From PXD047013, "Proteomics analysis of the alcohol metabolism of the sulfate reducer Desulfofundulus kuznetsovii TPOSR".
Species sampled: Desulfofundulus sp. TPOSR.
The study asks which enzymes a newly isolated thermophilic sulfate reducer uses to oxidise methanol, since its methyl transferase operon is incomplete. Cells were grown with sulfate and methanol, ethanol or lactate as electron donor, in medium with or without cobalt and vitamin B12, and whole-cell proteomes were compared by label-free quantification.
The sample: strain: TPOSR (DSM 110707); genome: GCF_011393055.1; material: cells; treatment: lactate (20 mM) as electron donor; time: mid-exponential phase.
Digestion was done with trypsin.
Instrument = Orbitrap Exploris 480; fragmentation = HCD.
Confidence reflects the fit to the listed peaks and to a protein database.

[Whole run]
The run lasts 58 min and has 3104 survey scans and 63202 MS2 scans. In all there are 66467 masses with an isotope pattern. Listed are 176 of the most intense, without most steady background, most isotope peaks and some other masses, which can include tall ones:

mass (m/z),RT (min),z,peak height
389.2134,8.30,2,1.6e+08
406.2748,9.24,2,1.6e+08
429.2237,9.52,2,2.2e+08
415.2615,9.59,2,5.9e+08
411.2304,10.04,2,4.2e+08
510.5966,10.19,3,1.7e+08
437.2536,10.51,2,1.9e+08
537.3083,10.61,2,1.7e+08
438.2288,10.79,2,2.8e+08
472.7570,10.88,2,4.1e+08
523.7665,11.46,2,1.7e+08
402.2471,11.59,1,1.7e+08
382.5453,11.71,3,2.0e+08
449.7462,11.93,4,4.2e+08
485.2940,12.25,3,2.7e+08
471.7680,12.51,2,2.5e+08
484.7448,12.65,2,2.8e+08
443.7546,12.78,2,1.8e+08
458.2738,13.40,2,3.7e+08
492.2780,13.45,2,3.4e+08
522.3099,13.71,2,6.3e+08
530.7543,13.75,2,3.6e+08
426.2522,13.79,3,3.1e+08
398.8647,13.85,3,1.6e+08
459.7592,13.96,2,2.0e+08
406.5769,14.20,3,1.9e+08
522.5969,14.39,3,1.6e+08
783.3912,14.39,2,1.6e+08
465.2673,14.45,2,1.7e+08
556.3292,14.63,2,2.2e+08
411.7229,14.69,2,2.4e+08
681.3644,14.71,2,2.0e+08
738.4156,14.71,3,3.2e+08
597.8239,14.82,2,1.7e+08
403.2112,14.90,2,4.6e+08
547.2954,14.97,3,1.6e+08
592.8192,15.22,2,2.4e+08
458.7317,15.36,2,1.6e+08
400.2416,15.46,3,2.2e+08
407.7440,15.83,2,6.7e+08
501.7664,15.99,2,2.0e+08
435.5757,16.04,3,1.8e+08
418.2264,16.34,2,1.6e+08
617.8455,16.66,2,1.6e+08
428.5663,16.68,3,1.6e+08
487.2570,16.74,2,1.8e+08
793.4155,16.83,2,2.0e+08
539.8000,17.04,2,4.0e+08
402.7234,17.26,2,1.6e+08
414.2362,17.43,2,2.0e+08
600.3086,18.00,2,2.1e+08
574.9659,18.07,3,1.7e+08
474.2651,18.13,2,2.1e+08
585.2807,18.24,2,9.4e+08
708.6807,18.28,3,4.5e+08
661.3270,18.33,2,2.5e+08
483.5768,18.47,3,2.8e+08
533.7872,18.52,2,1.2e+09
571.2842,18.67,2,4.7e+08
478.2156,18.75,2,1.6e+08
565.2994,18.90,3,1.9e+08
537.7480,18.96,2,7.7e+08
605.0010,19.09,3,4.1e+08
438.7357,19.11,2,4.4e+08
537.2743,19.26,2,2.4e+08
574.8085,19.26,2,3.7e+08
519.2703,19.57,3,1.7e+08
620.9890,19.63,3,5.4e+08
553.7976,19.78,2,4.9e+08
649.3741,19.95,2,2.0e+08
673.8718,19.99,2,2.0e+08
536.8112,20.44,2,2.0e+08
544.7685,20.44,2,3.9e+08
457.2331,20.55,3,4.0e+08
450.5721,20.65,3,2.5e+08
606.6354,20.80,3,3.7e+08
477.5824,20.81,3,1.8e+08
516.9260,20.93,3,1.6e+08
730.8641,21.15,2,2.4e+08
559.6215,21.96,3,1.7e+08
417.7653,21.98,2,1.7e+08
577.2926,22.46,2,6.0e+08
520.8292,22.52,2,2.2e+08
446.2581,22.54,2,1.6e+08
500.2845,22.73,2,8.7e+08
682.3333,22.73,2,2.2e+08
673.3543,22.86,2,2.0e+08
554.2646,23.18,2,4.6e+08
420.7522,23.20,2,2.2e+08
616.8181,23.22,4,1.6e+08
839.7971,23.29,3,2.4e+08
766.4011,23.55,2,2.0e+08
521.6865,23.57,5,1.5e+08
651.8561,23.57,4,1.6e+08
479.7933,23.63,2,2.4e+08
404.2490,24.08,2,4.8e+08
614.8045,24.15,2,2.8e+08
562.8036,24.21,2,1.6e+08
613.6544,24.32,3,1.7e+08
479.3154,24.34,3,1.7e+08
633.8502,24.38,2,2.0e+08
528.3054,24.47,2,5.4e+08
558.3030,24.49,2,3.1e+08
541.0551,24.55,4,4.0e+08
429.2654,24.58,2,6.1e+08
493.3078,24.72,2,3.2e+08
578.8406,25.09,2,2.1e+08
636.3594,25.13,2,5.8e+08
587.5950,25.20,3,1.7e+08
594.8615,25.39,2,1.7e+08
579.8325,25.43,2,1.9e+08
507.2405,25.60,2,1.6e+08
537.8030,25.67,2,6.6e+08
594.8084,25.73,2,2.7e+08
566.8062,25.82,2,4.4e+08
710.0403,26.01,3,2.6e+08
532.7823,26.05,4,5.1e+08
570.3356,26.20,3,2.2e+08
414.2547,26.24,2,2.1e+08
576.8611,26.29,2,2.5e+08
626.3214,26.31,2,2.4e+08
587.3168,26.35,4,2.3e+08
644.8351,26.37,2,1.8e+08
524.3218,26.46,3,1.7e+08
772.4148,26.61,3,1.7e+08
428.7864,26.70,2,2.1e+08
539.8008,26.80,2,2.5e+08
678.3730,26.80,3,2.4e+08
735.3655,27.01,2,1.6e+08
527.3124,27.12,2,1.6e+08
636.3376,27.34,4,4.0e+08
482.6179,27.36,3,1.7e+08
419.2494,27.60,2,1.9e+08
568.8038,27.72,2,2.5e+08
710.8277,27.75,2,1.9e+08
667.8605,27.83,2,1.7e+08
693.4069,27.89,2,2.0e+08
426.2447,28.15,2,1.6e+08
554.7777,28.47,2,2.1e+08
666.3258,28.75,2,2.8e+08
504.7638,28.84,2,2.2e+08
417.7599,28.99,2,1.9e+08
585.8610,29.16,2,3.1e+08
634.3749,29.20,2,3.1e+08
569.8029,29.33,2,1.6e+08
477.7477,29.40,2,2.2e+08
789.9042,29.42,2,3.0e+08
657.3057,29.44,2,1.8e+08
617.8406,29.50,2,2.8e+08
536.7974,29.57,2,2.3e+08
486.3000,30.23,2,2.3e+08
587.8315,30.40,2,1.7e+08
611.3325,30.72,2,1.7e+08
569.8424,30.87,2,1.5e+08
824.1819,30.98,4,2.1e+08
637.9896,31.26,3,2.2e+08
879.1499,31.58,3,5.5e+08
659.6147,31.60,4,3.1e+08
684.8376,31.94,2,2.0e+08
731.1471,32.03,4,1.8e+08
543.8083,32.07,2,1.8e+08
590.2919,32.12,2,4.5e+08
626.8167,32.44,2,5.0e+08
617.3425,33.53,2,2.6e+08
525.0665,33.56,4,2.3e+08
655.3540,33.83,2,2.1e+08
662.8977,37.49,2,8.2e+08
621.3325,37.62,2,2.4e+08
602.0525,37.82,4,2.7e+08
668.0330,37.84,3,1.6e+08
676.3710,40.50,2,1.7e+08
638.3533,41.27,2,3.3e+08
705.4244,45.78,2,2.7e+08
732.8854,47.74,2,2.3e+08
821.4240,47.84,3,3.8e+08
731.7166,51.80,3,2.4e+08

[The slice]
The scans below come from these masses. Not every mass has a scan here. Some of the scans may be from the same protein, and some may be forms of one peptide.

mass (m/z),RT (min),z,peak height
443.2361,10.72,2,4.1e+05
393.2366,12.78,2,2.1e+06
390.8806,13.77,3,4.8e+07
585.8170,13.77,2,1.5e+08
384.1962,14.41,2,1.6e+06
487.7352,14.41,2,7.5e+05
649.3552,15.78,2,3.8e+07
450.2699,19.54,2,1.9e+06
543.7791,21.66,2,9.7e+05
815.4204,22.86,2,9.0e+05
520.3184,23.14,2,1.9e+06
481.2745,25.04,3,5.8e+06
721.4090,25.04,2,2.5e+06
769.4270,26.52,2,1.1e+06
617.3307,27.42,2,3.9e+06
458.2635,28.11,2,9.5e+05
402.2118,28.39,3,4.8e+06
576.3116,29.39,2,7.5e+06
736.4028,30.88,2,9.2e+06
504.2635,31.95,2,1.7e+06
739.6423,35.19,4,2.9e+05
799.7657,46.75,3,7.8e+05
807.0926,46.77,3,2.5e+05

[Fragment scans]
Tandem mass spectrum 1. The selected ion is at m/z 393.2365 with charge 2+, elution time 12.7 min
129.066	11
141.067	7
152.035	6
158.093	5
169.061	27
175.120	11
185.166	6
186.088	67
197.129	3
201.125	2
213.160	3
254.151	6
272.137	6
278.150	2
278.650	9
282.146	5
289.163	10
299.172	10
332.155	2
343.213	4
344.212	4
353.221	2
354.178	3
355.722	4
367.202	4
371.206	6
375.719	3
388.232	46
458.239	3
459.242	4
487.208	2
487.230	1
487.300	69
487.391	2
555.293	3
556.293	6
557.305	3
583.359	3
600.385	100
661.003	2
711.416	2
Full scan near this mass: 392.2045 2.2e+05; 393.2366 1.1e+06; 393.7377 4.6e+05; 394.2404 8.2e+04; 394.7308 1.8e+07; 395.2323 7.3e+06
Candidate peptides:
1. GQLVVNR, probability 0.99
Protein: NADPH-dependent glutamate synthase beta chain (SAMN02745219_00284, A0A1M6B2G6, Desulfofundulus thermosubterraneus)
Ion assignments:
| m/z | ion |
|---|---|
| 158.093 | a_2 |
| 169.061 | b_2-NH3 |
| 175.120 | y_1 |
| 185.166 | int(LV-CO) |
| 186.088 | b_2 |
| 213.160 | int(LV) |
| 272.137 | y_2-NH3 |
| 282.146 | b_3-NH3 |
| 289.163 | y_2 |
| 299.172 | b_3 |
| 371.206 | y_3-NH3 |
| 388.232 | y_3 |
| 487.300 | y_4 |
| 583.359 | y_5-NH3 |
| 600.385 | y_5 |
| 711.416 | y_6-NH3 |

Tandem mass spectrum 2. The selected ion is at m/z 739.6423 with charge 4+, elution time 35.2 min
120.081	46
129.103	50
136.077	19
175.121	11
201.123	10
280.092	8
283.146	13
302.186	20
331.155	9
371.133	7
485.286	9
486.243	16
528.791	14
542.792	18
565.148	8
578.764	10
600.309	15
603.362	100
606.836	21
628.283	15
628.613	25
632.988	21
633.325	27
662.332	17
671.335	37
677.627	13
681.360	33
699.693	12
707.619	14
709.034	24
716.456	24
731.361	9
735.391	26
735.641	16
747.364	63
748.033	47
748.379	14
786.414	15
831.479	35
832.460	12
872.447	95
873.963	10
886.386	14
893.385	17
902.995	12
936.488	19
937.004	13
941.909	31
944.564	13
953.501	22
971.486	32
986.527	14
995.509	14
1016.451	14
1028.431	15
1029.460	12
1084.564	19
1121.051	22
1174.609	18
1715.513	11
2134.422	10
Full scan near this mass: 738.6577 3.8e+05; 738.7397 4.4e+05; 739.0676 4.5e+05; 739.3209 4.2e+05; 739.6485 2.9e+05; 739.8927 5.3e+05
Candidate peptides:
1. ERAKDELEIKPFTSHDDLDIPAFLR, probability 0.99
Protein: Cell division protein FtsZ (ftsZ, A0A1M6CE60, Desulfofundulus thermosubterraneus)
Ion assignments:
| m/z | ion |
|---|---|
| 120.081 | imm(F) |
| 175.121 | y_1 |
| 302.186 | y_5²⁺ |
| 485.286 | b_4 |
| 486.243 | b_8²⁺ |
| 542.792 | b_9²⁺ |
| 600.309 | b_5 |
| 603.362 | y_5 |
| 606.836 | b_10²⁺ |
| 632.988 | b_16³⁺ |
| 633.325 | b_16³⁺ M+1 |
| 671.335 | b_17³⁺ |
| 709.034 | b_18³⁺ |
| 716.456 | y_6 |
| 735.391 | parent-NH3⁴⁺ |
| 735.641 | parent-NH3⁴⁺ M+1 |
| 747.364 | b_19³⁺ |
| 831.479 | y_7 |
| 872.447 | y_15²⁺ |
| 936.488 | y_16²⁺ |
| 944.564 | y_8 |
| 971.486 | b_8 |
| 1084.564 | b_9 |
| 1174.609 | y_10 |

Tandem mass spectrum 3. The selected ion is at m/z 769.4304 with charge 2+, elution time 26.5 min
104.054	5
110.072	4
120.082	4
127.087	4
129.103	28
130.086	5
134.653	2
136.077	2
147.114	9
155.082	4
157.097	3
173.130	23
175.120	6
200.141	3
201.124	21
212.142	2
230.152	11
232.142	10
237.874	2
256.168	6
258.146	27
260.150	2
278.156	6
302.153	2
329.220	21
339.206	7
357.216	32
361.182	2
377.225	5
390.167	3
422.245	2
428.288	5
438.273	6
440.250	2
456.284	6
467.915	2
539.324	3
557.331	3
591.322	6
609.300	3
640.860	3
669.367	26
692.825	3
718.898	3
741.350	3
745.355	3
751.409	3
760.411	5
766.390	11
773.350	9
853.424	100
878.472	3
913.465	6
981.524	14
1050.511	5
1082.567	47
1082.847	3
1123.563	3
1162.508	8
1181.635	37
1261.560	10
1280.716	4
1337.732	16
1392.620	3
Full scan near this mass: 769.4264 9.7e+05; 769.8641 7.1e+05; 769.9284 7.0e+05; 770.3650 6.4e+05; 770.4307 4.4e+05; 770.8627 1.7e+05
Candidate peptides:
1. TVGVVTKPFTFEGR, probability 0.99
Protein: Cell division protein FtsZ (ftsZ, A0A1M6CE60, Desulfofundulus thermosubterraneus)
Ion assignments:
| m/z | ion |
|---|---|
| 120.082 | imm(F) |
| 129.103 | int(VG-CO) |
| 157.097 | int(VG) |
| 173.130 | a_2 |
| 175.120 | y_1 |
| 201.124 | b_2 |
| 230.152 | a_3 |
| 232.142 | y_2 |
| 256.168 | int(VGV) |
| 258.146 | b_3 |
| 329.220 | a_4 |
| 339.206 | b_4-H2O |
| 357.216 | b_4 |
| 361.182 | y_3 |
| 428.288 | a_5 |
| 438.273 | b_5-H2O |
| 456.284 | b_5 |
| 539.324 | b_6-H2O |
| 557.331 | b_6 |
| 591.322 | y_10²⁺ |
| 609.300 | y_5 |
| 640.860 | y_11²⁺ |
| 669.367 | y_12²⁺ |
| 718.898 | y_13²⁺ |
| 760.411 | parent-H2O²⁺ |
| 853.424 | y_7 |
| 981.524 | y_8 |
| 1082.567 | y_9 |
| 1181.635 | y_10 |
| 1280.716 | y_11 |
| 1337.732 | y_12 |

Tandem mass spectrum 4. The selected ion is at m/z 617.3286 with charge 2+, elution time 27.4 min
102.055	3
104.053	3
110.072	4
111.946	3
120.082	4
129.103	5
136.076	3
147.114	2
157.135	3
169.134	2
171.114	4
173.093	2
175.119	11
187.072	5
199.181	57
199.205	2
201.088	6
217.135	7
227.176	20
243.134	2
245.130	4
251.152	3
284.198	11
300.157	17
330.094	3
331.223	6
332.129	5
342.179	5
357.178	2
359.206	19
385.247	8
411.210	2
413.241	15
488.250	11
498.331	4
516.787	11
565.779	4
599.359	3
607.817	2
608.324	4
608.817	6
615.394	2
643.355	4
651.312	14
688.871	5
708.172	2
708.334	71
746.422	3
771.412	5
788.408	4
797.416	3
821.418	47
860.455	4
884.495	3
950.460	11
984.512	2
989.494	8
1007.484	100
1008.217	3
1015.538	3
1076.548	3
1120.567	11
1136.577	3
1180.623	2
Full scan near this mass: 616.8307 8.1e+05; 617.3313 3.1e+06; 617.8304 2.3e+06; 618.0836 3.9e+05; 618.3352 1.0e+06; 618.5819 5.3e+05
Candidate peptides:
1. LLGELGYEPSR, probability 0.99
Protein: NADPH-dependent glutamate synthase beta chain (SAMN02745219_00284, A0A1M6B2G6, Desulfofundulus thermosubterraneus)
Ion assignments:
| m/z | ion |
|---|---|
| 102.055 | imm(E) |
| 136.076 | imm(Y) |
| 171.114 | int(LG) |
| 175.119 | y_1 |
| 187.072 | int(GE) |
| 199.181 | a_2 |
| 227.176 | b_2 |
| 243.134 | int(EL) |
| 284.198 | b_3 |
| 300.157 | int(LGE) |
| 342.179 | y_3-NH3 |
| 357.178 | int(GELG) |
| 359.206 | y_3 |
| 385.247 | a_4 |
| 411.210 | y_7²⁺ |
| 413.241 | b_4 |
| 488.250 | y_4 |
| 608.324 | parent-H2O²⁺ |
| 608.817 | parent-NH3²⁺ |
| 651.312 | y_5 |
| 708.334 | y_6 |
| 821.418 | y_7 |
| 950.460 | y_8 |
| 1007.484 | y_9 |
| 1120.567 | y_10 |

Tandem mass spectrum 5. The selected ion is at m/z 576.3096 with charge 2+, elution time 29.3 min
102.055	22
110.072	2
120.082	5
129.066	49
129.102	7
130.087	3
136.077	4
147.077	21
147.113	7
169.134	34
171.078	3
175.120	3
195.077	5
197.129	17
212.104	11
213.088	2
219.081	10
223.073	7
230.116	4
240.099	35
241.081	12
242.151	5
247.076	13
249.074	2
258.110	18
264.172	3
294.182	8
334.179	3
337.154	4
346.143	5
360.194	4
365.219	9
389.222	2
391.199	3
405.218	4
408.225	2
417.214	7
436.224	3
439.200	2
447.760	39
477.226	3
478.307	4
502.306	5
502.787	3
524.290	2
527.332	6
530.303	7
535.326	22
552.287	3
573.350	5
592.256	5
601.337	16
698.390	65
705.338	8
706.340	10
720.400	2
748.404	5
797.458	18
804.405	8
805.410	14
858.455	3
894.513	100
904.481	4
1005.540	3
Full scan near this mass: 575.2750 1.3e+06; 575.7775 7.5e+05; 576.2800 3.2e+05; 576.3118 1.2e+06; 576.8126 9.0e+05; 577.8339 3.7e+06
Candidate peptides:
1. EQPVYGLAFK, probability 0.99
Protein: UTP--glucose-1-phosphate uridylyltransferase (SAMN02745219_02181, A0A1M6I1H1, Desulfofundulus thermosubterraneus)
Ion assignments:
| m/z | ion |
|---|---|
| 102.055 | a_1 |
| 120.082 | imm(F) |
| 129.102 | y_1-H2O |
| 130.087 | y_1-NH3 |
| 136.077 | imm(Y) |
| 147.113 | y_1 |
| 169.134 | int(PV-CO) |
| 197.129 | int(PV) |
| 230.116 | a_2 |
| 240.099 | b_2-H2O |
| 241.081 | b_2-NH3 |
| 242.151 | int(GLA) |
| 258.110 | b_2 |
| 294.182 | y_2 |
| 334.179 | int(YGL) |
| 337.154 | b_3-H2O |
| 360.194 | int(PVY) |
| 365.219 | y_3 |
| 389.222 | int(GLAF) |
| 405.218 | int(YGLA) |
| 417.214 | int(PVYG) |
| 436.224 | b_4-H2O |
| 447.760 | y_8²⁺ |
| 478.307 | y_4 |
| 530.303 | int(PVYGL) |
| 535.326 | y_5 |
| 601.337 | int(PVYGLA) |
| 698.390 | y_6 |
| 797.458 | y_7 |
| 894.513 | y_8 |
| 1005.540 | y_9-NH3 |

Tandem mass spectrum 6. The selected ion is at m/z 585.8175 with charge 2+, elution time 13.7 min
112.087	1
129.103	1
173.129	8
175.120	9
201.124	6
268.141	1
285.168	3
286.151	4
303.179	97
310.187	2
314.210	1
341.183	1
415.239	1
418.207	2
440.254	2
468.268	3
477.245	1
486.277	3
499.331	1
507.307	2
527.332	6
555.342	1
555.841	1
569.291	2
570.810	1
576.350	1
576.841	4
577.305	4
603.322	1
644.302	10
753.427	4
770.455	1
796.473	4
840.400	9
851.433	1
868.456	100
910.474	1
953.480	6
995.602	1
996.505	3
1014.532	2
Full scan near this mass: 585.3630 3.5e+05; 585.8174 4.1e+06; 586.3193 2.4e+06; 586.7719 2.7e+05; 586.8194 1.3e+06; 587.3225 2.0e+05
Candidate peptides:
1. SLIGRPEDQR, probability 0.99
Protein: Large ribosomal subunit protein uL30 (rpmD, A0A1M6G9H4, Desulfofundulus thermosubterraneus)
Ion assignments:
| m/z | ion |
|---|---|
| 112.087 | imm(R-NH3) |
| 173.129 | a_2 |
| 175.120 | y_1 |
| 201.124 | b_2 |
| 285.168 | y_2-H2O |
| 286.151 | y_2-NH3 |
| 303.179 | y_2 |
| 314.210 | b_3 |
| 418.207 | y_3 |
| 477.245 | y_8-NH3²⁺ |
| 527.332 | b_5 |
| 577.305 | parent-NH3²⁺ |
| 644.302 | y_5 |
| 753.427 | b_7 |
| 840.400 | y_7-NH3 |
| 851.433 | b_8-NH3 |
| 868.456 | b_8 |
| 953.480 | y_8-NH3 |

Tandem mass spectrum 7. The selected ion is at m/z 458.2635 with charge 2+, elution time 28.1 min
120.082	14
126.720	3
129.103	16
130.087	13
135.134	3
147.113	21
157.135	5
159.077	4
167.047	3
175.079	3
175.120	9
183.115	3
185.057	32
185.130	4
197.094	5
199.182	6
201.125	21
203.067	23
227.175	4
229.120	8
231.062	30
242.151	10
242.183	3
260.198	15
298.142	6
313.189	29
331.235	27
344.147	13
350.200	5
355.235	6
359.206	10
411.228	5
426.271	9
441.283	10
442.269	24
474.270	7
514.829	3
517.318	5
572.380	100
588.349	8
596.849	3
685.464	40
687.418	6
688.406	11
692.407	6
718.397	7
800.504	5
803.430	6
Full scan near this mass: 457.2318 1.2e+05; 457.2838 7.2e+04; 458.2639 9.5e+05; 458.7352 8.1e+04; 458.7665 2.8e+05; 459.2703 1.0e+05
Candidate peptides:
1. DDIIQALK, probability 0.98
Protein: Cell division protein FtsZ (ftsZ, A0A1M6CE60, Desulfofundulus thermosubterraneus)
Ion assignments:
| m/z | ion |
|---|---|
| 129.103 | y_1-H2O |
| 130.087 | y_1-NH3 |
| 147.113 | y_1 |
| 157.135 | int(AL-CO) |
| 185.130 | int(AL) |
| 199.182 | int(II-CO) |
| 201.125 | int(DI-CO) |
| 203.067 | a_2 |
| 227.175 | int(II) |
| 229.120 | int(DI) |
| 231.062 | b_2 |
| 242.151 | int(IQ) |
| 260.198 | y_2 |
| 313.189 | int(IQA) |
| 331.235 | y_3 |
| 344.147 | b_3 |
| 355.235 | int(IIQ) |
| 426.271 | int(IIQA) |
| 441.283 | y_4-H2O |
| 442.269 | y_4-NH3 |
| 572.380 | y_5 |
| 685.464 | y_6 |

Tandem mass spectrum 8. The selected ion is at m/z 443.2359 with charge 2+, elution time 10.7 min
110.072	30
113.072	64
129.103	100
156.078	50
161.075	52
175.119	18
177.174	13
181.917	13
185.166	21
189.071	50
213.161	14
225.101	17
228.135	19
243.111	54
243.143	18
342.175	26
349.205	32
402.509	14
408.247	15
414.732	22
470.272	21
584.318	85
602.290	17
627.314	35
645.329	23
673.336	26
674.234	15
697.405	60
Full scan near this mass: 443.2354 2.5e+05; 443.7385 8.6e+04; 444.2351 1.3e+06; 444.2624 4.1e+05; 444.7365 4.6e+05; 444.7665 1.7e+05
Candidate peptides:
1. GMINKVSH, probability 0.99
Protein: Large ribosomal subunit protein uL30 (rpmD, A0A1M6G9H4, Desulfofundulus thermosubterraneus)
Ion assignments:
| m/z | ion |
|---|---|
| 110.072 | imm(H) |
| 156.078 | y_1 |
| 161.075 | a_2 |
| 189.071 | b_2 |
| 225.101 | y_2-H2O |
| 228.135 | int(IN) |
| 243.111 | y_2 |
| 342.175 | y_3 |
| 349.205 | y_6²⁺ |
| 414.732 | y_7²⁺ |
| 470.272 | y_4 |
| 584.318 | y_5 |
| 697.405 | y_6 |

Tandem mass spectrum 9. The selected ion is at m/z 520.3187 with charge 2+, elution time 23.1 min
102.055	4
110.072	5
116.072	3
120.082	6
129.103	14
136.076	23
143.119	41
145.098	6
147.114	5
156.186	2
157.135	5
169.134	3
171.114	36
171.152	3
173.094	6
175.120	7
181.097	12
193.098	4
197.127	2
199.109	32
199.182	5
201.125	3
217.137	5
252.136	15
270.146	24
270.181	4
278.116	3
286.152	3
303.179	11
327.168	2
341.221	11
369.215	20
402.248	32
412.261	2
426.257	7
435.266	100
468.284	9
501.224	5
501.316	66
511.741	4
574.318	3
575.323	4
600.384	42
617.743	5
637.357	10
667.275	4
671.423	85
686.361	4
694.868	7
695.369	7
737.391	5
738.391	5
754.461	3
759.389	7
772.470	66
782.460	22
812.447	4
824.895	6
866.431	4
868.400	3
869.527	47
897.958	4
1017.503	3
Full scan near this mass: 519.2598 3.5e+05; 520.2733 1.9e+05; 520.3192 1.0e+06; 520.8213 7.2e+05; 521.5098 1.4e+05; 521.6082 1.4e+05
Candidate peptides:
1. GLPTAVVVAGR, probability 0.99
Protein: Glycerol-3-phosphate dehydrogenase [NAD(P)+] (gpsA, A0A6N7INK3, Desulfofundulus thermobenzoicus)
Ion assignments:
| m/z | ion |
|---|---|
| 143.119 | a_2 |
| 145.098 | int(TA-CO) |
| 171.114 | b_2 |
| 173.094 | int(TA) |
| 175.120 | y_1 |
| 181.097 | int(PT-H2O) |
| 199.109 | int(PT) |
| 252.136 | int(PTA-H2O) |
| 270.146 | int(PTA) |
| 270.181 | int(AVV) |
| 286.152 | y_3-NH3 |
| 303.179 | y_3 |
| 341.221 | a_4 |
| 369.215 | b_4 |
| 402.248 | y_4 |
| 426.257 | y_9-H2O²⁺ |
| 435.266 | y_9²⁺ |
| 468.284 | int(PTAVV) |
| 501.316 | y_5 |
| 600.384 | y_6 |
| 671.423 | y_7 |
| 754.461 | y_8-H2O |
| 772.470 | y_8 |
| 869.527 | y_9 |

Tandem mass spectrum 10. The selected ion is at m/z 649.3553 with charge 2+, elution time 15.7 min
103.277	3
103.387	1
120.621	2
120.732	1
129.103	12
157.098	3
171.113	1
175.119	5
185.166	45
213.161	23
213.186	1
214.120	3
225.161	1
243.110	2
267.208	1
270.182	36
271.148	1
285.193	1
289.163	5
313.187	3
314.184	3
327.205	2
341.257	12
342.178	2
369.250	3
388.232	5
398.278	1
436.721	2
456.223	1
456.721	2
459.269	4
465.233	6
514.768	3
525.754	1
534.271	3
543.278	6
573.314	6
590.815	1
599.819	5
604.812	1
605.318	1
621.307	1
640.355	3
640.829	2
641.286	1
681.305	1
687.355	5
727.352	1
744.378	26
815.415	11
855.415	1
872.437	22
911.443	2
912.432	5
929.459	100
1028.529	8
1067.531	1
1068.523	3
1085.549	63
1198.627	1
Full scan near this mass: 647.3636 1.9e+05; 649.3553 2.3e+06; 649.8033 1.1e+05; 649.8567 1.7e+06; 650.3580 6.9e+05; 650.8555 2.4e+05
Candidate peptides:
1. VIGVGGAGNNAVNR, probability 0.99
Protein: Cell division protein FtsZ (ftsZ, A0A1M6CE60, Desulfofundulus thermosubterraneus)
Ion assignments:
| m/z | ion |
|---|---|
| 129.103 | int(GV-CO) |
| 157.098 | int(GV) |
| 171.113 | int(IG) |
| 175.119 | y_1 |
| 185.166 | a_2 |
| 213.161 | b_2 |
| 214.120 | int(VN) |
| 243.110 | int(AGN) |
| 270.182 | b_3 |
| 289.163 | y_2 |
| 327.205 | int(IGVG) |
| 341.257 | a_4 |
| 369.250 | b_4 |
| 388.232 | y_3 |
| 436.721 | y_9²⁺ |
| 456.721 | y_10-NH3²⁺ |
| 459.269 | y_4 |
| 465.233 | y_10²⁺ |
| 514.768 | y_11²⁺ |
| 543.278 | y_12²⁺ |
| 573.314 | y_5 |
| 599.819 | y_13²⁺ |
| 640.355 | parent-H2O²⁺ |
| 687.355 | y_6 |
| 727.352 | y_7-NH3 |
| 744.378 | y_7 |
| 815.415 | y_8 |
| 855.415 | y_9-NH3 |
| 872.437 | y_9 |
| 912.432 | y_10-NH3 |
| 929.459 | y_10 |
| 1028.529 | y_11 |
| 1068.523 | y_12-NH3 |
| 1085.549 | y_12 |
| 1198.627 | y_13 |

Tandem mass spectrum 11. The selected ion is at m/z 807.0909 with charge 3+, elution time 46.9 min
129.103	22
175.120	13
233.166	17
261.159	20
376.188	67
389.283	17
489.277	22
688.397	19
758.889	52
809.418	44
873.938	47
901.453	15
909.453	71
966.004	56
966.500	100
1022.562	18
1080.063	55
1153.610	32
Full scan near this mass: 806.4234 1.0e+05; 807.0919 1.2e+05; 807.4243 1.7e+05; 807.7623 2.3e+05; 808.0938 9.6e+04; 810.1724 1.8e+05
Candidate peptides:
1. IFDILAETPPGAGGEIQLTDALR and a sodium ion in place of a proton (+21.982 Da), position not fixed by the fragments, probability 0.40
Protein: UTP--glucose-1-phosphate uridylyltransferase (SAMN02745219_02181, A0A1M6I1H1, Desulfofundulus thermosubterraneus), if the peptide is right
Ion assignments:
| m/z | ion |
|---|---|
| 175.120 | y_1 |
| 233.166 | a_2 |
| 261.159 | b_2 |
| 376.188 | b_3 |
| 489.277 | b_4 |
| 688.397 | y_6 |
| 758.889 | y_15²⁺ |
| 809.418 | y_16²⁺ |
| 873.938 | y_17²⁺ |
| 909.453 | y_18²⁺ |
| 966.004 | y_19²⁺ |
| 966.500 | y_19²⁺ M+1 |
| 1080.063 | y_21²⁺ |

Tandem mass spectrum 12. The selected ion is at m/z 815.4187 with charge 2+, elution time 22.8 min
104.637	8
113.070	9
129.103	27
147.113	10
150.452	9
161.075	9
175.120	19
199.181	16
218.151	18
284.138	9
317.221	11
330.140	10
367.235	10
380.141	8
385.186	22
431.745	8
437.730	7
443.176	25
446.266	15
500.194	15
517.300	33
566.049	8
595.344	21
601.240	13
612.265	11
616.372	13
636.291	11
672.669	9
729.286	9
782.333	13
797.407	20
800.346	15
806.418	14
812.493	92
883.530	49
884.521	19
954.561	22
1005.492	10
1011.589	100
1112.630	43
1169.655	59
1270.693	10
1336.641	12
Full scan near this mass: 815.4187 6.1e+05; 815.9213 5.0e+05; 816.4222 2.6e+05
Candidate peptides:
1. GMGGGTGTGAAPVVAEVAK, probability 0.99
Protein: Cell division protein FtsZ (ftsZ, A0A1M6CE60, Desulfofundulus thermosubterraneus)
Ion assignments:
| m/z | ion |
|---|---|
| 129.103 | y_1-H2O |
| 147.113 | y_1 |
| 161.075 | a_2 |
| 218.151 | y_2 |
| 317.221 | y_3 |
| 367.235 | int(APVV) |
| 443.176 | b_6-H2O |
| 446.266 | y_4 |
| 500.194 | b_7-H2O |
| 517.300 | y_5 |
| 595.344 | int(PVVAEV) |
| 601.240 | b_8-H2O |
| 616.372 | y_6 |
| 800.346 | b_11-H2O |
| 806.418 | parent-H2O²⁺ |
| 812.493 | y_8 |
| 883.530 | y_9 |
| 954.561 | y_10 |
| 1011.589 | y_11 |
| 1112.630 | y_12 |
| 1169.655 | y_13 |
| 1270.693 | y_14 |

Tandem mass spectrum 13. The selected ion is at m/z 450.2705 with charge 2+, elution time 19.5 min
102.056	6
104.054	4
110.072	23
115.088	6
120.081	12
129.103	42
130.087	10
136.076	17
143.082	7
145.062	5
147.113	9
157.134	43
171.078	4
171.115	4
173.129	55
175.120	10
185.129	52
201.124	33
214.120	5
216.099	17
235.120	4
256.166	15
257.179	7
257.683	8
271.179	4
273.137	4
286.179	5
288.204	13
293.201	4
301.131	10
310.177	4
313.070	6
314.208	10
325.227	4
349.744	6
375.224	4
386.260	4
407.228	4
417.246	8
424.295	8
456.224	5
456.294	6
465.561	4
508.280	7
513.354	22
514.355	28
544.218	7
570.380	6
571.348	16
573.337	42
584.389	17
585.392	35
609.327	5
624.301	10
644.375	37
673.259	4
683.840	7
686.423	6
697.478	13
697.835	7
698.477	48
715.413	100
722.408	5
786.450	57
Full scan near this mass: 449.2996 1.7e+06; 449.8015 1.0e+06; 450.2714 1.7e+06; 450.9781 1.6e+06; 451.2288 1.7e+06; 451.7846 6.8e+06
Candidate peptides:
1. IAAAGVEIR, probability 0.99
Protein: NADPH-dependent glutamate synthase beta chain (SAMN02745219_00284, A0A1M6B2G6, Desulfofundulus thermosubterraneus)
Ion assignments:
| m/z | ion |
|---|---|
| 102.056 | imm(E) |
| 157.134 | a_2 |
| 175.120 | y_1 |
| 185.129 | b_2 |
| 214.120 | int(AAA) |
| 256.166 | b_3 |
| 271.179 | y_2-NH3 |
| 288.204 | y_2 |
| 417.246 | y_3 |
| 573.337 | y_5 |
| 644.375 | y_6 |
| 715.413 | y_7 |
| 786.450 | y_8 |

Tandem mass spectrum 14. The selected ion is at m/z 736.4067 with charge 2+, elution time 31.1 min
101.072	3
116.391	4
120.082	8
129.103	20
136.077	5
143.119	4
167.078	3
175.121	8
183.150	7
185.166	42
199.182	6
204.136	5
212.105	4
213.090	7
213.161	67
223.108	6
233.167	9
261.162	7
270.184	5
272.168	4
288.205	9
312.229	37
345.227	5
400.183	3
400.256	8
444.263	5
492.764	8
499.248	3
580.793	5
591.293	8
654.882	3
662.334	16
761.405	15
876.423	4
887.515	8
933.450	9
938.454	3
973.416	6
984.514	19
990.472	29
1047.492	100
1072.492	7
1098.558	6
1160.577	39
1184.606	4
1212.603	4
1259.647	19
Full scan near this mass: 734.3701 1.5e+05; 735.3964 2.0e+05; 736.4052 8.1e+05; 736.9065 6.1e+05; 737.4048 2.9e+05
Candidate peptides:
1. VIVIGGGDVAMDVAR, probability 0.99
Protein: NADPH-dependent glutamate synthase beta chain (SAMN02745219_00284, A0A1M6B2G6, Desulfofundulus thermosubterraneus)
Ion assignments:
| m/z | ion |
|---|---|
| 175.121 | y_1 |
| 185.166 | a_2 |
| 213.161 | b_2 |
| 270.184 | int(VIG) |
| 312.229 | b_3 |
| 345.227 | y_3 |
| 580.793 | y_12²⁺ |
| 591.293 | y_5 |
| 662.334 | y_6 |
| 761.405 | y_7 |
| 876.423 | y_8 |
| 933.450 | y_9 |
| 990.472 | y_10 |
| 1047.492 | y_11 |
| 1160.577 | y_12 |
| 1259.647 | y_13 |

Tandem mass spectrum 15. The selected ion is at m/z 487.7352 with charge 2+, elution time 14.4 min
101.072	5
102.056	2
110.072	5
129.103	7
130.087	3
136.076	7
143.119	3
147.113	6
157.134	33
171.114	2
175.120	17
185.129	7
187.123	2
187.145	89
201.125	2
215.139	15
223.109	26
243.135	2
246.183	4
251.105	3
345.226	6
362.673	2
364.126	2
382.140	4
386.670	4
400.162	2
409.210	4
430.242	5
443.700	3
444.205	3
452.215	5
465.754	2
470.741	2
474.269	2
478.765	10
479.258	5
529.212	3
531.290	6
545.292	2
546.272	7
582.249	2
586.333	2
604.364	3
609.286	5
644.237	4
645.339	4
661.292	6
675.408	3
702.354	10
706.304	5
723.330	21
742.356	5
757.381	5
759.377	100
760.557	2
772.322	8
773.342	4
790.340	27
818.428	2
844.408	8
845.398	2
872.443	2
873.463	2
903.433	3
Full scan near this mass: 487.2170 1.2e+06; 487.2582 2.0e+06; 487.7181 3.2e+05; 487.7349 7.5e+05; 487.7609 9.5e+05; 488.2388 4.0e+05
Candidate peptides:
1. AIEDHFDK, probability 0.99
Protein: UTP--glucose-1-phosphate uridylyltransferase (SAMN02745219_02181, A0A1M6I1H1, Desulfofundulus thermosubterraneus)
Ion assignments:
| m/z | ion |
|---|---|
| 102.056 | imm(E) |
| 110.072 | imm(H) |
| 129.103 | y_1-H2O |
| 130.087 | y_1-NH3 |
| 147.113 | y_1 |
| 157.134 | a_2 |
| 185.129 | b_2 |
| 364.126 | int(EDH-H2O) |
| 382.140 | int(EDH) |
| 386.670 | y_6-H2O²⁺ |
| 400.162 | int(DHF) |
| 409.210 | y_3 |
| 443.700 | y_7-NH3²⁺ |
| 444.205 | y_7-NH3²⁺ M+1 |
| 452.215 | y_7²⁺ |
| 546.272 | y_4 |
| 661.292 | y_5 |
| 772.322 | y_6-H2O |
| 790.340 | y_6 |
| 903.433 | y_7 |

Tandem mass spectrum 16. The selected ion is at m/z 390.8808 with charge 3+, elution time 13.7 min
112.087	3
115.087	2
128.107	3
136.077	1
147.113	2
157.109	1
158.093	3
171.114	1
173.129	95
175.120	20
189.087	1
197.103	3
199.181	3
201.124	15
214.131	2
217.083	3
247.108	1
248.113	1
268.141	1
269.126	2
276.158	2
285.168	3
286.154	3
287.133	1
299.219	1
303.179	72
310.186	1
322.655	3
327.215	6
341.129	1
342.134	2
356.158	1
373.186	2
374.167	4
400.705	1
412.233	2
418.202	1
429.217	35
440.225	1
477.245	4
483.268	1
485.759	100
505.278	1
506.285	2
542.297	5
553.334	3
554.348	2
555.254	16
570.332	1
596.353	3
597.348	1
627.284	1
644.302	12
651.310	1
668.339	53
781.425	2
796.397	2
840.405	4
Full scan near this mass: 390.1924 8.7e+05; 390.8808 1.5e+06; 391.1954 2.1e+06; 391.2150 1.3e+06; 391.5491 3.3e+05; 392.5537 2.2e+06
Same neutral mass as scan 6, at another charge and at about the same time. Shared peaks include scan 6's b_2, y_1, y_2, y_3 and y_5.
Candidate peptides:
1. SLIGRPEDQR, probability 0.99
Protein: Large ribosomal subunit protein uL30 (rpmD, A0A1M6G9H4, Desulfofundulus thermosubterraneus)
Ion assignments:
| m/z | ion |
|---|---|
| 112.087 | imm(R-NH3) |
| 157.109 | y_1-H2O |
| 158.093 | y_1-NH3 |
| 171.114 | int(IG) |
| 173.129 | a_2 |
| 175.120 | y_1 |
| 201.124 | b_2 |
| 214.131 | int(GR) |
| 285.168 | y_2-H2O |
| 286.154 | y_2-NH3 |
| 303.179 | y_2 |
| 322.655 | y_5²⁺ |
| 327.215 | int(IGR) |
| 342.134 | int(PED) |
| 400.705 | y_6²⁺ |
| 418.202 | y_3 |
| 429.217 | y_7²⁺ |
| 440.225 | int(GRPE) |
| 477.245 | y_8-NH3²⁺ |
| 485.759 | y_8²⁺ |
| 542.297 | y_9²⁺ |
| 644.302 | y_5 |
| 840.405 | y_7-NH3 |

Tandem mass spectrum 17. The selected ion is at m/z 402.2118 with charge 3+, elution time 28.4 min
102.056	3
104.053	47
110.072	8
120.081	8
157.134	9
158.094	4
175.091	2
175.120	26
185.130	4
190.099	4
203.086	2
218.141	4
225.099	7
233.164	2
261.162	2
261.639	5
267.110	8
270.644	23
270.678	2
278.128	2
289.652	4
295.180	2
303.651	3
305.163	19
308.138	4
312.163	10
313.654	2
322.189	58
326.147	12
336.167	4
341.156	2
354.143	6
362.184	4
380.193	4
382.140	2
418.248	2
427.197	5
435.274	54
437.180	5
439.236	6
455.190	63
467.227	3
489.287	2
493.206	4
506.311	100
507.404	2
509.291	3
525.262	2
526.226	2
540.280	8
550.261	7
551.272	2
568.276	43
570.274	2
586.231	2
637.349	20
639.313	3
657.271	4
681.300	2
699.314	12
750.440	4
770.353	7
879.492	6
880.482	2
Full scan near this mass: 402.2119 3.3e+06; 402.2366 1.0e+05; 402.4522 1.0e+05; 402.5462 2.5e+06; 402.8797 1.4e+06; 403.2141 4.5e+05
Candidate peptides:
1. HTSIMEAFRI, probability 0.95
Protein: a variant or close relative of Cell division protein FtsZ (ftsZ, A0A1M6CE60, Desulfofundulus thermosubterraneus)
Ion assignments:
| m/z | ion |
|---|---|
| 102.056 | imm(E) |
| 104.053 | imm(M) |
| 110.072 | imm(H) |
| 120.081 | imm(F) |
| 218.141 | y_3²⁺ |
| 308.138 | b_3-H2O |
| 326.147 | b_3 |
| 341.156 | b_6-H2O²⁺ |
| 418.248 | y_3-NH3 |
| 435.274 | y_3 |
| 439.236 | b_4 |
| 489.287 | y_4-NH3 |
| 506.311 | y_4 |
| 570.274 | b_5 |
| 681.300 | b_6-H2O |
| 699.314 | b_6 |
| 770.353 | b_7 |

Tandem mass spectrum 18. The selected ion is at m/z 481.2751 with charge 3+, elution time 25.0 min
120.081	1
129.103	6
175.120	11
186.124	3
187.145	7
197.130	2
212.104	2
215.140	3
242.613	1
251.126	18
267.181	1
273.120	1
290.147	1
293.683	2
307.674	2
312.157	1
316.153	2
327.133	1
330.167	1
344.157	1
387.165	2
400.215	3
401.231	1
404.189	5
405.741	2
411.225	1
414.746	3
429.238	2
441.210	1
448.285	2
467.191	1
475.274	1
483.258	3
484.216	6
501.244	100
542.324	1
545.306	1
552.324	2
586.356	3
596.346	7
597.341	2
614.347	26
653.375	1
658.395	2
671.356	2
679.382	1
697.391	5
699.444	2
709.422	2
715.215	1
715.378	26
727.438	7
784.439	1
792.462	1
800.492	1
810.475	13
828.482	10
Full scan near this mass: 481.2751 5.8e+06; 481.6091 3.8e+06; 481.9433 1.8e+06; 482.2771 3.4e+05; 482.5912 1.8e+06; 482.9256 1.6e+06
Candidate peptides:
1. GKVDTLITIPNDR, probability 0.99
Protein: Cell division protein FtsZ (ftsZ, A0A1M6CE60, Desulfofundulus thermosubterraneus)
Ion assignments:
| m/z | ion |
|---|---|
| 175.120 | y_1 |
| 186.124 | b_2 |
| 187.145 | int(TL-CO) |
| 197.130 | int(TL-H2O) |
| 212.104 | int(PN) |
| 215.140 | int(TL) |
| 242.613 | y_4-NH3²⁺ |
| 251.126 | y_4²⁺ |
| 267.181 | b_3-H2O |
| 273.120 | y_2-NH3 |
| 290.147 | y_2 |
| 312.157 | int(DTL-H2O) |
| 316.153 | int(VDT) |
| 327.133 | int(PND) |
| 330.167 | int(DTL) |
| 387.165 | y_3-NH3 |
| 404.189 | y_3 |
| 405.741 | b_8-H2O²⁺ |
| 414.746 | b_8²⁺ |
| 429.238 | int(VDTL) |
| 475.274 | parent-H2O³⁺ |
| 483.258 | b_5-H2O |
| 484.216 | y_4-NH3 |
| 501.244 | y_4 |
| 586.356 | a_6 |
| 596.346 | b_6-H2O |
| 614.347 | b_6 |
| 699.444 | a_7 |
| 709.422 | b_7-H2O |
| 715.378 | y_6 |
| 727.438 | b_7 |
| 800.492 | a_8 |
| 810.475 | b_8-H2O |
| 828.482 | b_8 |

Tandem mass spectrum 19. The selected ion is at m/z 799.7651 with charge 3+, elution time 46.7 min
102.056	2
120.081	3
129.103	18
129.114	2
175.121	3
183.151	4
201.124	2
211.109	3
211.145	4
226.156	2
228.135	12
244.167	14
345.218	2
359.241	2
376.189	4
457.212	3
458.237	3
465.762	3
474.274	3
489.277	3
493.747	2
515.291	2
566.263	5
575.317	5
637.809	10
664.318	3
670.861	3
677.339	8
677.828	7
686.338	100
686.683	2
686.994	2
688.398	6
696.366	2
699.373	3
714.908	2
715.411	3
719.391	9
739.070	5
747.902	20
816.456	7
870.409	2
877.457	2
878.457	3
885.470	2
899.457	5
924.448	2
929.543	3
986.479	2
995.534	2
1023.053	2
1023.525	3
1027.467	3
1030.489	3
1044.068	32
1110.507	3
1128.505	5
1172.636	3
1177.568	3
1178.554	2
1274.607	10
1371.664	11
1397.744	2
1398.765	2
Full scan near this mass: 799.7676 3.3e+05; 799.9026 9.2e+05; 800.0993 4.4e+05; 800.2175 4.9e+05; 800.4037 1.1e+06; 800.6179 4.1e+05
Candidate peptides:
1. IFDILAETPPGAGGEIQLTDALR, probability 0.99
Protein: UTP--glucose-1-phosphate uridylyltransferase (SAMN02745219_02181, A0A1M6I1H1, Desulfofundulus thermosubterraneus)
Ion assignments:
| m/z | ion |
|---|---|
| 102.056 | imm(E) |
| 120.081 | imm(F) |
| 129.114 | imm(R) |
| 175.121 | y_1 |
| 359.241 | y_3 |
| 376.189 | b_3 |
| 474.274 | y_4 |
| 489.277 | b_4 |
| 575.317 | y_5 |
| 688.398 | y_6 |
| 699.373 | y_14²⁺ |
| 747.902 | y_15²⁺ |
| 816.456 | y_7 |
| 885.470 | b_8-H2O |
| 929.543 | y_8 |
| 1172.636 | y_11 |
| 1397.744 | y_14 |

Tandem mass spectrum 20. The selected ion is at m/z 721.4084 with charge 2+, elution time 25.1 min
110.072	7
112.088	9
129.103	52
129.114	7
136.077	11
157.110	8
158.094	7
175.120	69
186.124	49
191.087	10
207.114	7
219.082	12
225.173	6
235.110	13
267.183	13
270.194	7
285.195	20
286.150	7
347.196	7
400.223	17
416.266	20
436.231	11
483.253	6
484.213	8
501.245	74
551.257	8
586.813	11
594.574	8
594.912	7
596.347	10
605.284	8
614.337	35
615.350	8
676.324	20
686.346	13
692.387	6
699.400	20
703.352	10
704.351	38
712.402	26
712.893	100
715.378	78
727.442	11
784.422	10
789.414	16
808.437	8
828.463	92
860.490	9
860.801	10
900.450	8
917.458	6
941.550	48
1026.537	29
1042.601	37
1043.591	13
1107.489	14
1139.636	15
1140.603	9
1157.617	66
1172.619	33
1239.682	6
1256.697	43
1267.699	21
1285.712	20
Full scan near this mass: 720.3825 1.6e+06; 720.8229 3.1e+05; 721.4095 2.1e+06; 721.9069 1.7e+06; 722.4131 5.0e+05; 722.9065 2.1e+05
The same neutral mass as scan 18, at another charge and at about the same time. The peaks in common include scan 18's b_2, b_7, y_1, y_4 and y_6.
Candidate peptides:
1. GKVDTLITIPNDR, probability 0.99
Protein: Cell division protein FtsZ (ftsZ, A0A1M6CE60, Desulfofundulus thermosubterraneus)
Ion assignments:
| m/z | ion |
|---|---|
| 112.088 | imm(R-NH3) |
| 129.114 | imm(R) |
| 157.110 | y_1-H2O |
| 158.094 | y_1-NH3 |
| 175.120 | y_1 |
| 186.124 | b_2 |
| 267.183 | b_3-H2O |
| 285.195 | b_3 |
| 400.223 | b_4 |
| 483.253 | b_5-H2O |
| 484.213 | y_4-NH3 |
| 501.245 | y_4 |
| 596.347 | b_6-H2O |
| 614.337 | y_5 |
| 712.402 | parent-H2O²⁺ |
| 712.893 | parent-NH3²⁺ |
| 715.378 | y_6 |
| 727.442 | b_7 |
| 828.463 | y_7 |
| 941.550 | y_8 |
| 1042.601 | y_9 |
| 1139.636 | y_10-H2O |
| 1140.603 | y_10-NH3 |
| 1157.617 | y_10 |
| 1239.682 | y_11-NH3 |
| 1256.697 | y_11 |
| 1267.699 | b_12 |

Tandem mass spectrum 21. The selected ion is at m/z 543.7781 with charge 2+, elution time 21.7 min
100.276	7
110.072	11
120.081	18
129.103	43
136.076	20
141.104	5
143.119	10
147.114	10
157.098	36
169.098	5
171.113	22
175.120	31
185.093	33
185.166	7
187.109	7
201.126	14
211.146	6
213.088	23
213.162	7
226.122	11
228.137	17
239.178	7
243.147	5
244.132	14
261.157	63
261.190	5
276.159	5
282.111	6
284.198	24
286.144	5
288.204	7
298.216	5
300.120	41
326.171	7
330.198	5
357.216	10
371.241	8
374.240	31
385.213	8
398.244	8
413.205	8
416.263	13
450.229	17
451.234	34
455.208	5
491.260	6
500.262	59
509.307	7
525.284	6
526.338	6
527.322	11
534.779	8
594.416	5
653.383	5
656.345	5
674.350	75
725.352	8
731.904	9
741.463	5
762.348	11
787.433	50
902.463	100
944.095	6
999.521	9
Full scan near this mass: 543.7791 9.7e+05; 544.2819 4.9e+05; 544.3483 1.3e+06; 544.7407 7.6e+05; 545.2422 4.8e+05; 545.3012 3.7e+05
Candidate peptides:
1. SPDLEEQLR, probability 0.99
Protein: UTP--glucose-1-phosphate uridylyltransferase (SAMN02745219_02181, A0A1M6I1H1, Desulfofundulus thermosubterraneus)
Ion assignments:
| m/z | ion |
|---|---|
| 157.098 | a_2 |
| 175.120 | y_1 |
| 185.093 | b_2 |
| 213.088 | int(PD) |
| 282.111 | b_3-H2O |
| 288.204 | y_2 |
| 300.120 | b_3 |
| 326.171 | int(PDL) |
| 385.213 | y_6-H2O²⁺ |
| 413.205 | b_4 |
| 416.263 | y_3 |
| 491.260 | y_8-H2O²⁺ |
| 500.262 | y_8²⁺ |
| 656.345 | y_5-H2O |
| 674.350 | y_5 |
| 787.433 | y_6 |
| 902.463 | y_7 |
| 999.521 | y_8 |

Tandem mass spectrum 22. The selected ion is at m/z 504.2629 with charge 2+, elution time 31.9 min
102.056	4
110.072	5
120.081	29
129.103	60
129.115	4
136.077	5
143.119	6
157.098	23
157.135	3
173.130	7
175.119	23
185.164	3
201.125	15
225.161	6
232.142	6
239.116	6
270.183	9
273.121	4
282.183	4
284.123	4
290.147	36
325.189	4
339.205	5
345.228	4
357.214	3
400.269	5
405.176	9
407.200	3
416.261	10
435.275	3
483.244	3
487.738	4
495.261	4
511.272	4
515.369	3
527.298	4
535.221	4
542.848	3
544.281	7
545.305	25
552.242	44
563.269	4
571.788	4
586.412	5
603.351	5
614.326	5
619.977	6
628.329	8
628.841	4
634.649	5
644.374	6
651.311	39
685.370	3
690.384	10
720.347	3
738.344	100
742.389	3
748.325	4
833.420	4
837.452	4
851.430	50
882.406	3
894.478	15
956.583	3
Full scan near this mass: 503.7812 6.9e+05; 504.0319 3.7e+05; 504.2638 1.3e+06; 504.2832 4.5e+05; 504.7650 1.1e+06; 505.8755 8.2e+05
Candidate peptides:
1. GVLSVFDDR, probability 0.99
Protein: NADPH-dependent glutamate synthase beta chain (SAMN02745219_00284, A0A1M6B2G6, Desulfofundulus thermosubterraneus)
Ion assignments:
| m/z | ion |
|---|---|
| 120.081 | imm(F) |
| 129.103 | a_2 |
| 129.115 | imm(R) |
| 157.098 | b_2 |
| 173.130 | int(LS-CO) |
| 175.119 | y_1 |
| 201.125 | int(LS) |
| 270.183 | b_3 |
| 273.121 | y_2-NH3 |
| 290.147 | y_2 |
| 339.205 | b_4-H2O |
| 357.214 | b_4 |
| 405.176 | y_3 |
| 495.261 | parent-H2O²⁺ |
| 535.221 | y_4-NH3 |
| 552.242 | y_4 |
| 603.351 | b_6 |
| 651.311 | y_5 |
| 738.344 | y_6 |
| 851.430 | y_7 |
Apparently also in the isolation window: GYRGEKPADLPALVEAIGR (4+), giving y_2 232.142, y_3 345.228, y_4 416.261, y_5 545.305, y_6 644.374

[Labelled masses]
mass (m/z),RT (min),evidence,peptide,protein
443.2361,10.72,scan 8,GMINKVSH,rpmD
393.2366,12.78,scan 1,GQLVVNR,NADPH-dependent glutamate synthase beta chain (A0A1M6B2G6)
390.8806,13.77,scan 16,SLIGRPEDQR,rpmD
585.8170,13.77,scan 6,SLIGRPEDQR,rpmD
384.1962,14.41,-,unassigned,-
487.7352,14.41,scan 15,AIEDHFDK,UTP--glucose-1-phosphate uridylyltransferase (A0A1M6I1H1)
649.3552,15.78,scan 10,VIGVGGAGNNAVNR,ftsZ
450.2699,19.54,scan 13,IAAAGVEIR,NADPH-dependent glutamate synthase beta chain (A0A1M6B2G6)
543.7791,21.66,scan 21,SPDLEEQLR,UTP--glucose-1-phosphate uridylyltransferase (A0A1M6I1H1)
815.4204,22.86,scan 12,GMGGGTGTGAAPVVAEVAK,ftsZ
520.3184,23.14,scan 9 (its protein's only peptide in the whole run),GLPTAVVVAGR,gpsA (rests on one peptide)
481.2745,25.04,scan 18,GKVDTLITIPNDR,ftsZ
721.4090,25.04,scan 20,GKVDTLITIPNDR,ftsZ
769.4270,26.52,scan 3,TVGVVTKPFTFEGR,ftsZ
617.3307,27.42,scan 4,LLGELGYEPSR,NADPH-dependent glutamate synthase beta chain (A0A1M6B2G6)
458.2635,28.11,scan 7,DDIIQALK,ftsZ
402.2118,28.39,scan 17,HTSIMEAFRI,a variant or close relative of ftsZ
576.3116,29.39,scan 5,EQPVYGLAFK,UTP--glucose-1-phosphate uridylyltransferase (A0A1M6I1H1)
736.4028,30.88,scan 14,VIVIGGGDVAMDVAR,NADPH-dependent glutamate synthase beta chain (A0A1M6B2G6)
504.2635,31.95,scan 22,GVLSVFDDR,NADPH-dependent glutamate synthase beta chain (A0A1M6B2G6)
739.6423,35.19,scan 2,ERAKDELEIKPFTSHDDLDIPAFLR,ftsZ
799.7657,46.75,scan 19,IFDILAETPPGAGGEIQLTDALR,UTP--glucose-1-phosphate uridylyltransferase (A0A1M6I1H1)
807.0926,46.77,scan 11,IFDILAETPPGAGGEIQLTDALR with a sodium ion in place of a proton (+21.982 Da); the site is not settled (only a guess),"UTP--glucose-1-phosphate uridylyltransferase (A0A1M6I1H1), if the peptide is right"

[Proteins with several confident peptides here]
- Scans 1, 4, 13, 14 and 22: 5 peptides of NADPH-dependent glutamate synthase beta chain (SAMN02745219_00284, A0A1M6B2G6, Desulfofundulus thermosubterraneus). These scans cover residues 157-165, 230-244, 305-313, 357-363 and 639-649 of its 678 residues.
- Scans 2, 3, 7, 10, 12, 17, 18 and 20: 7 peptides of Cell division protein FtsZ (ftsZ, A0A1M6CE60, Desulfofundulus thermosubterraneus) or of its close relatives.
- Scans 5, 15, 19 and 21: 4 peptides of UTP--glucose-1-phosphate uridylyltransferase (SAMN02745219_02181, A0A1M6I1H1, Desulfofundulus thermosubterraneus). These scans cover residues 62-78, 212-234 and 239-248 of its 289 residues. Scan 11 may belong here too.
- Scans 6, 8 and 16: 2 peptides of Large ribosomal subunit protein uL30 (rpmD, A0A1M6G9H4, Desulfofundulus thermosubterraneus). These scans cover residues 11-20 and 45-52 of its 59 residues.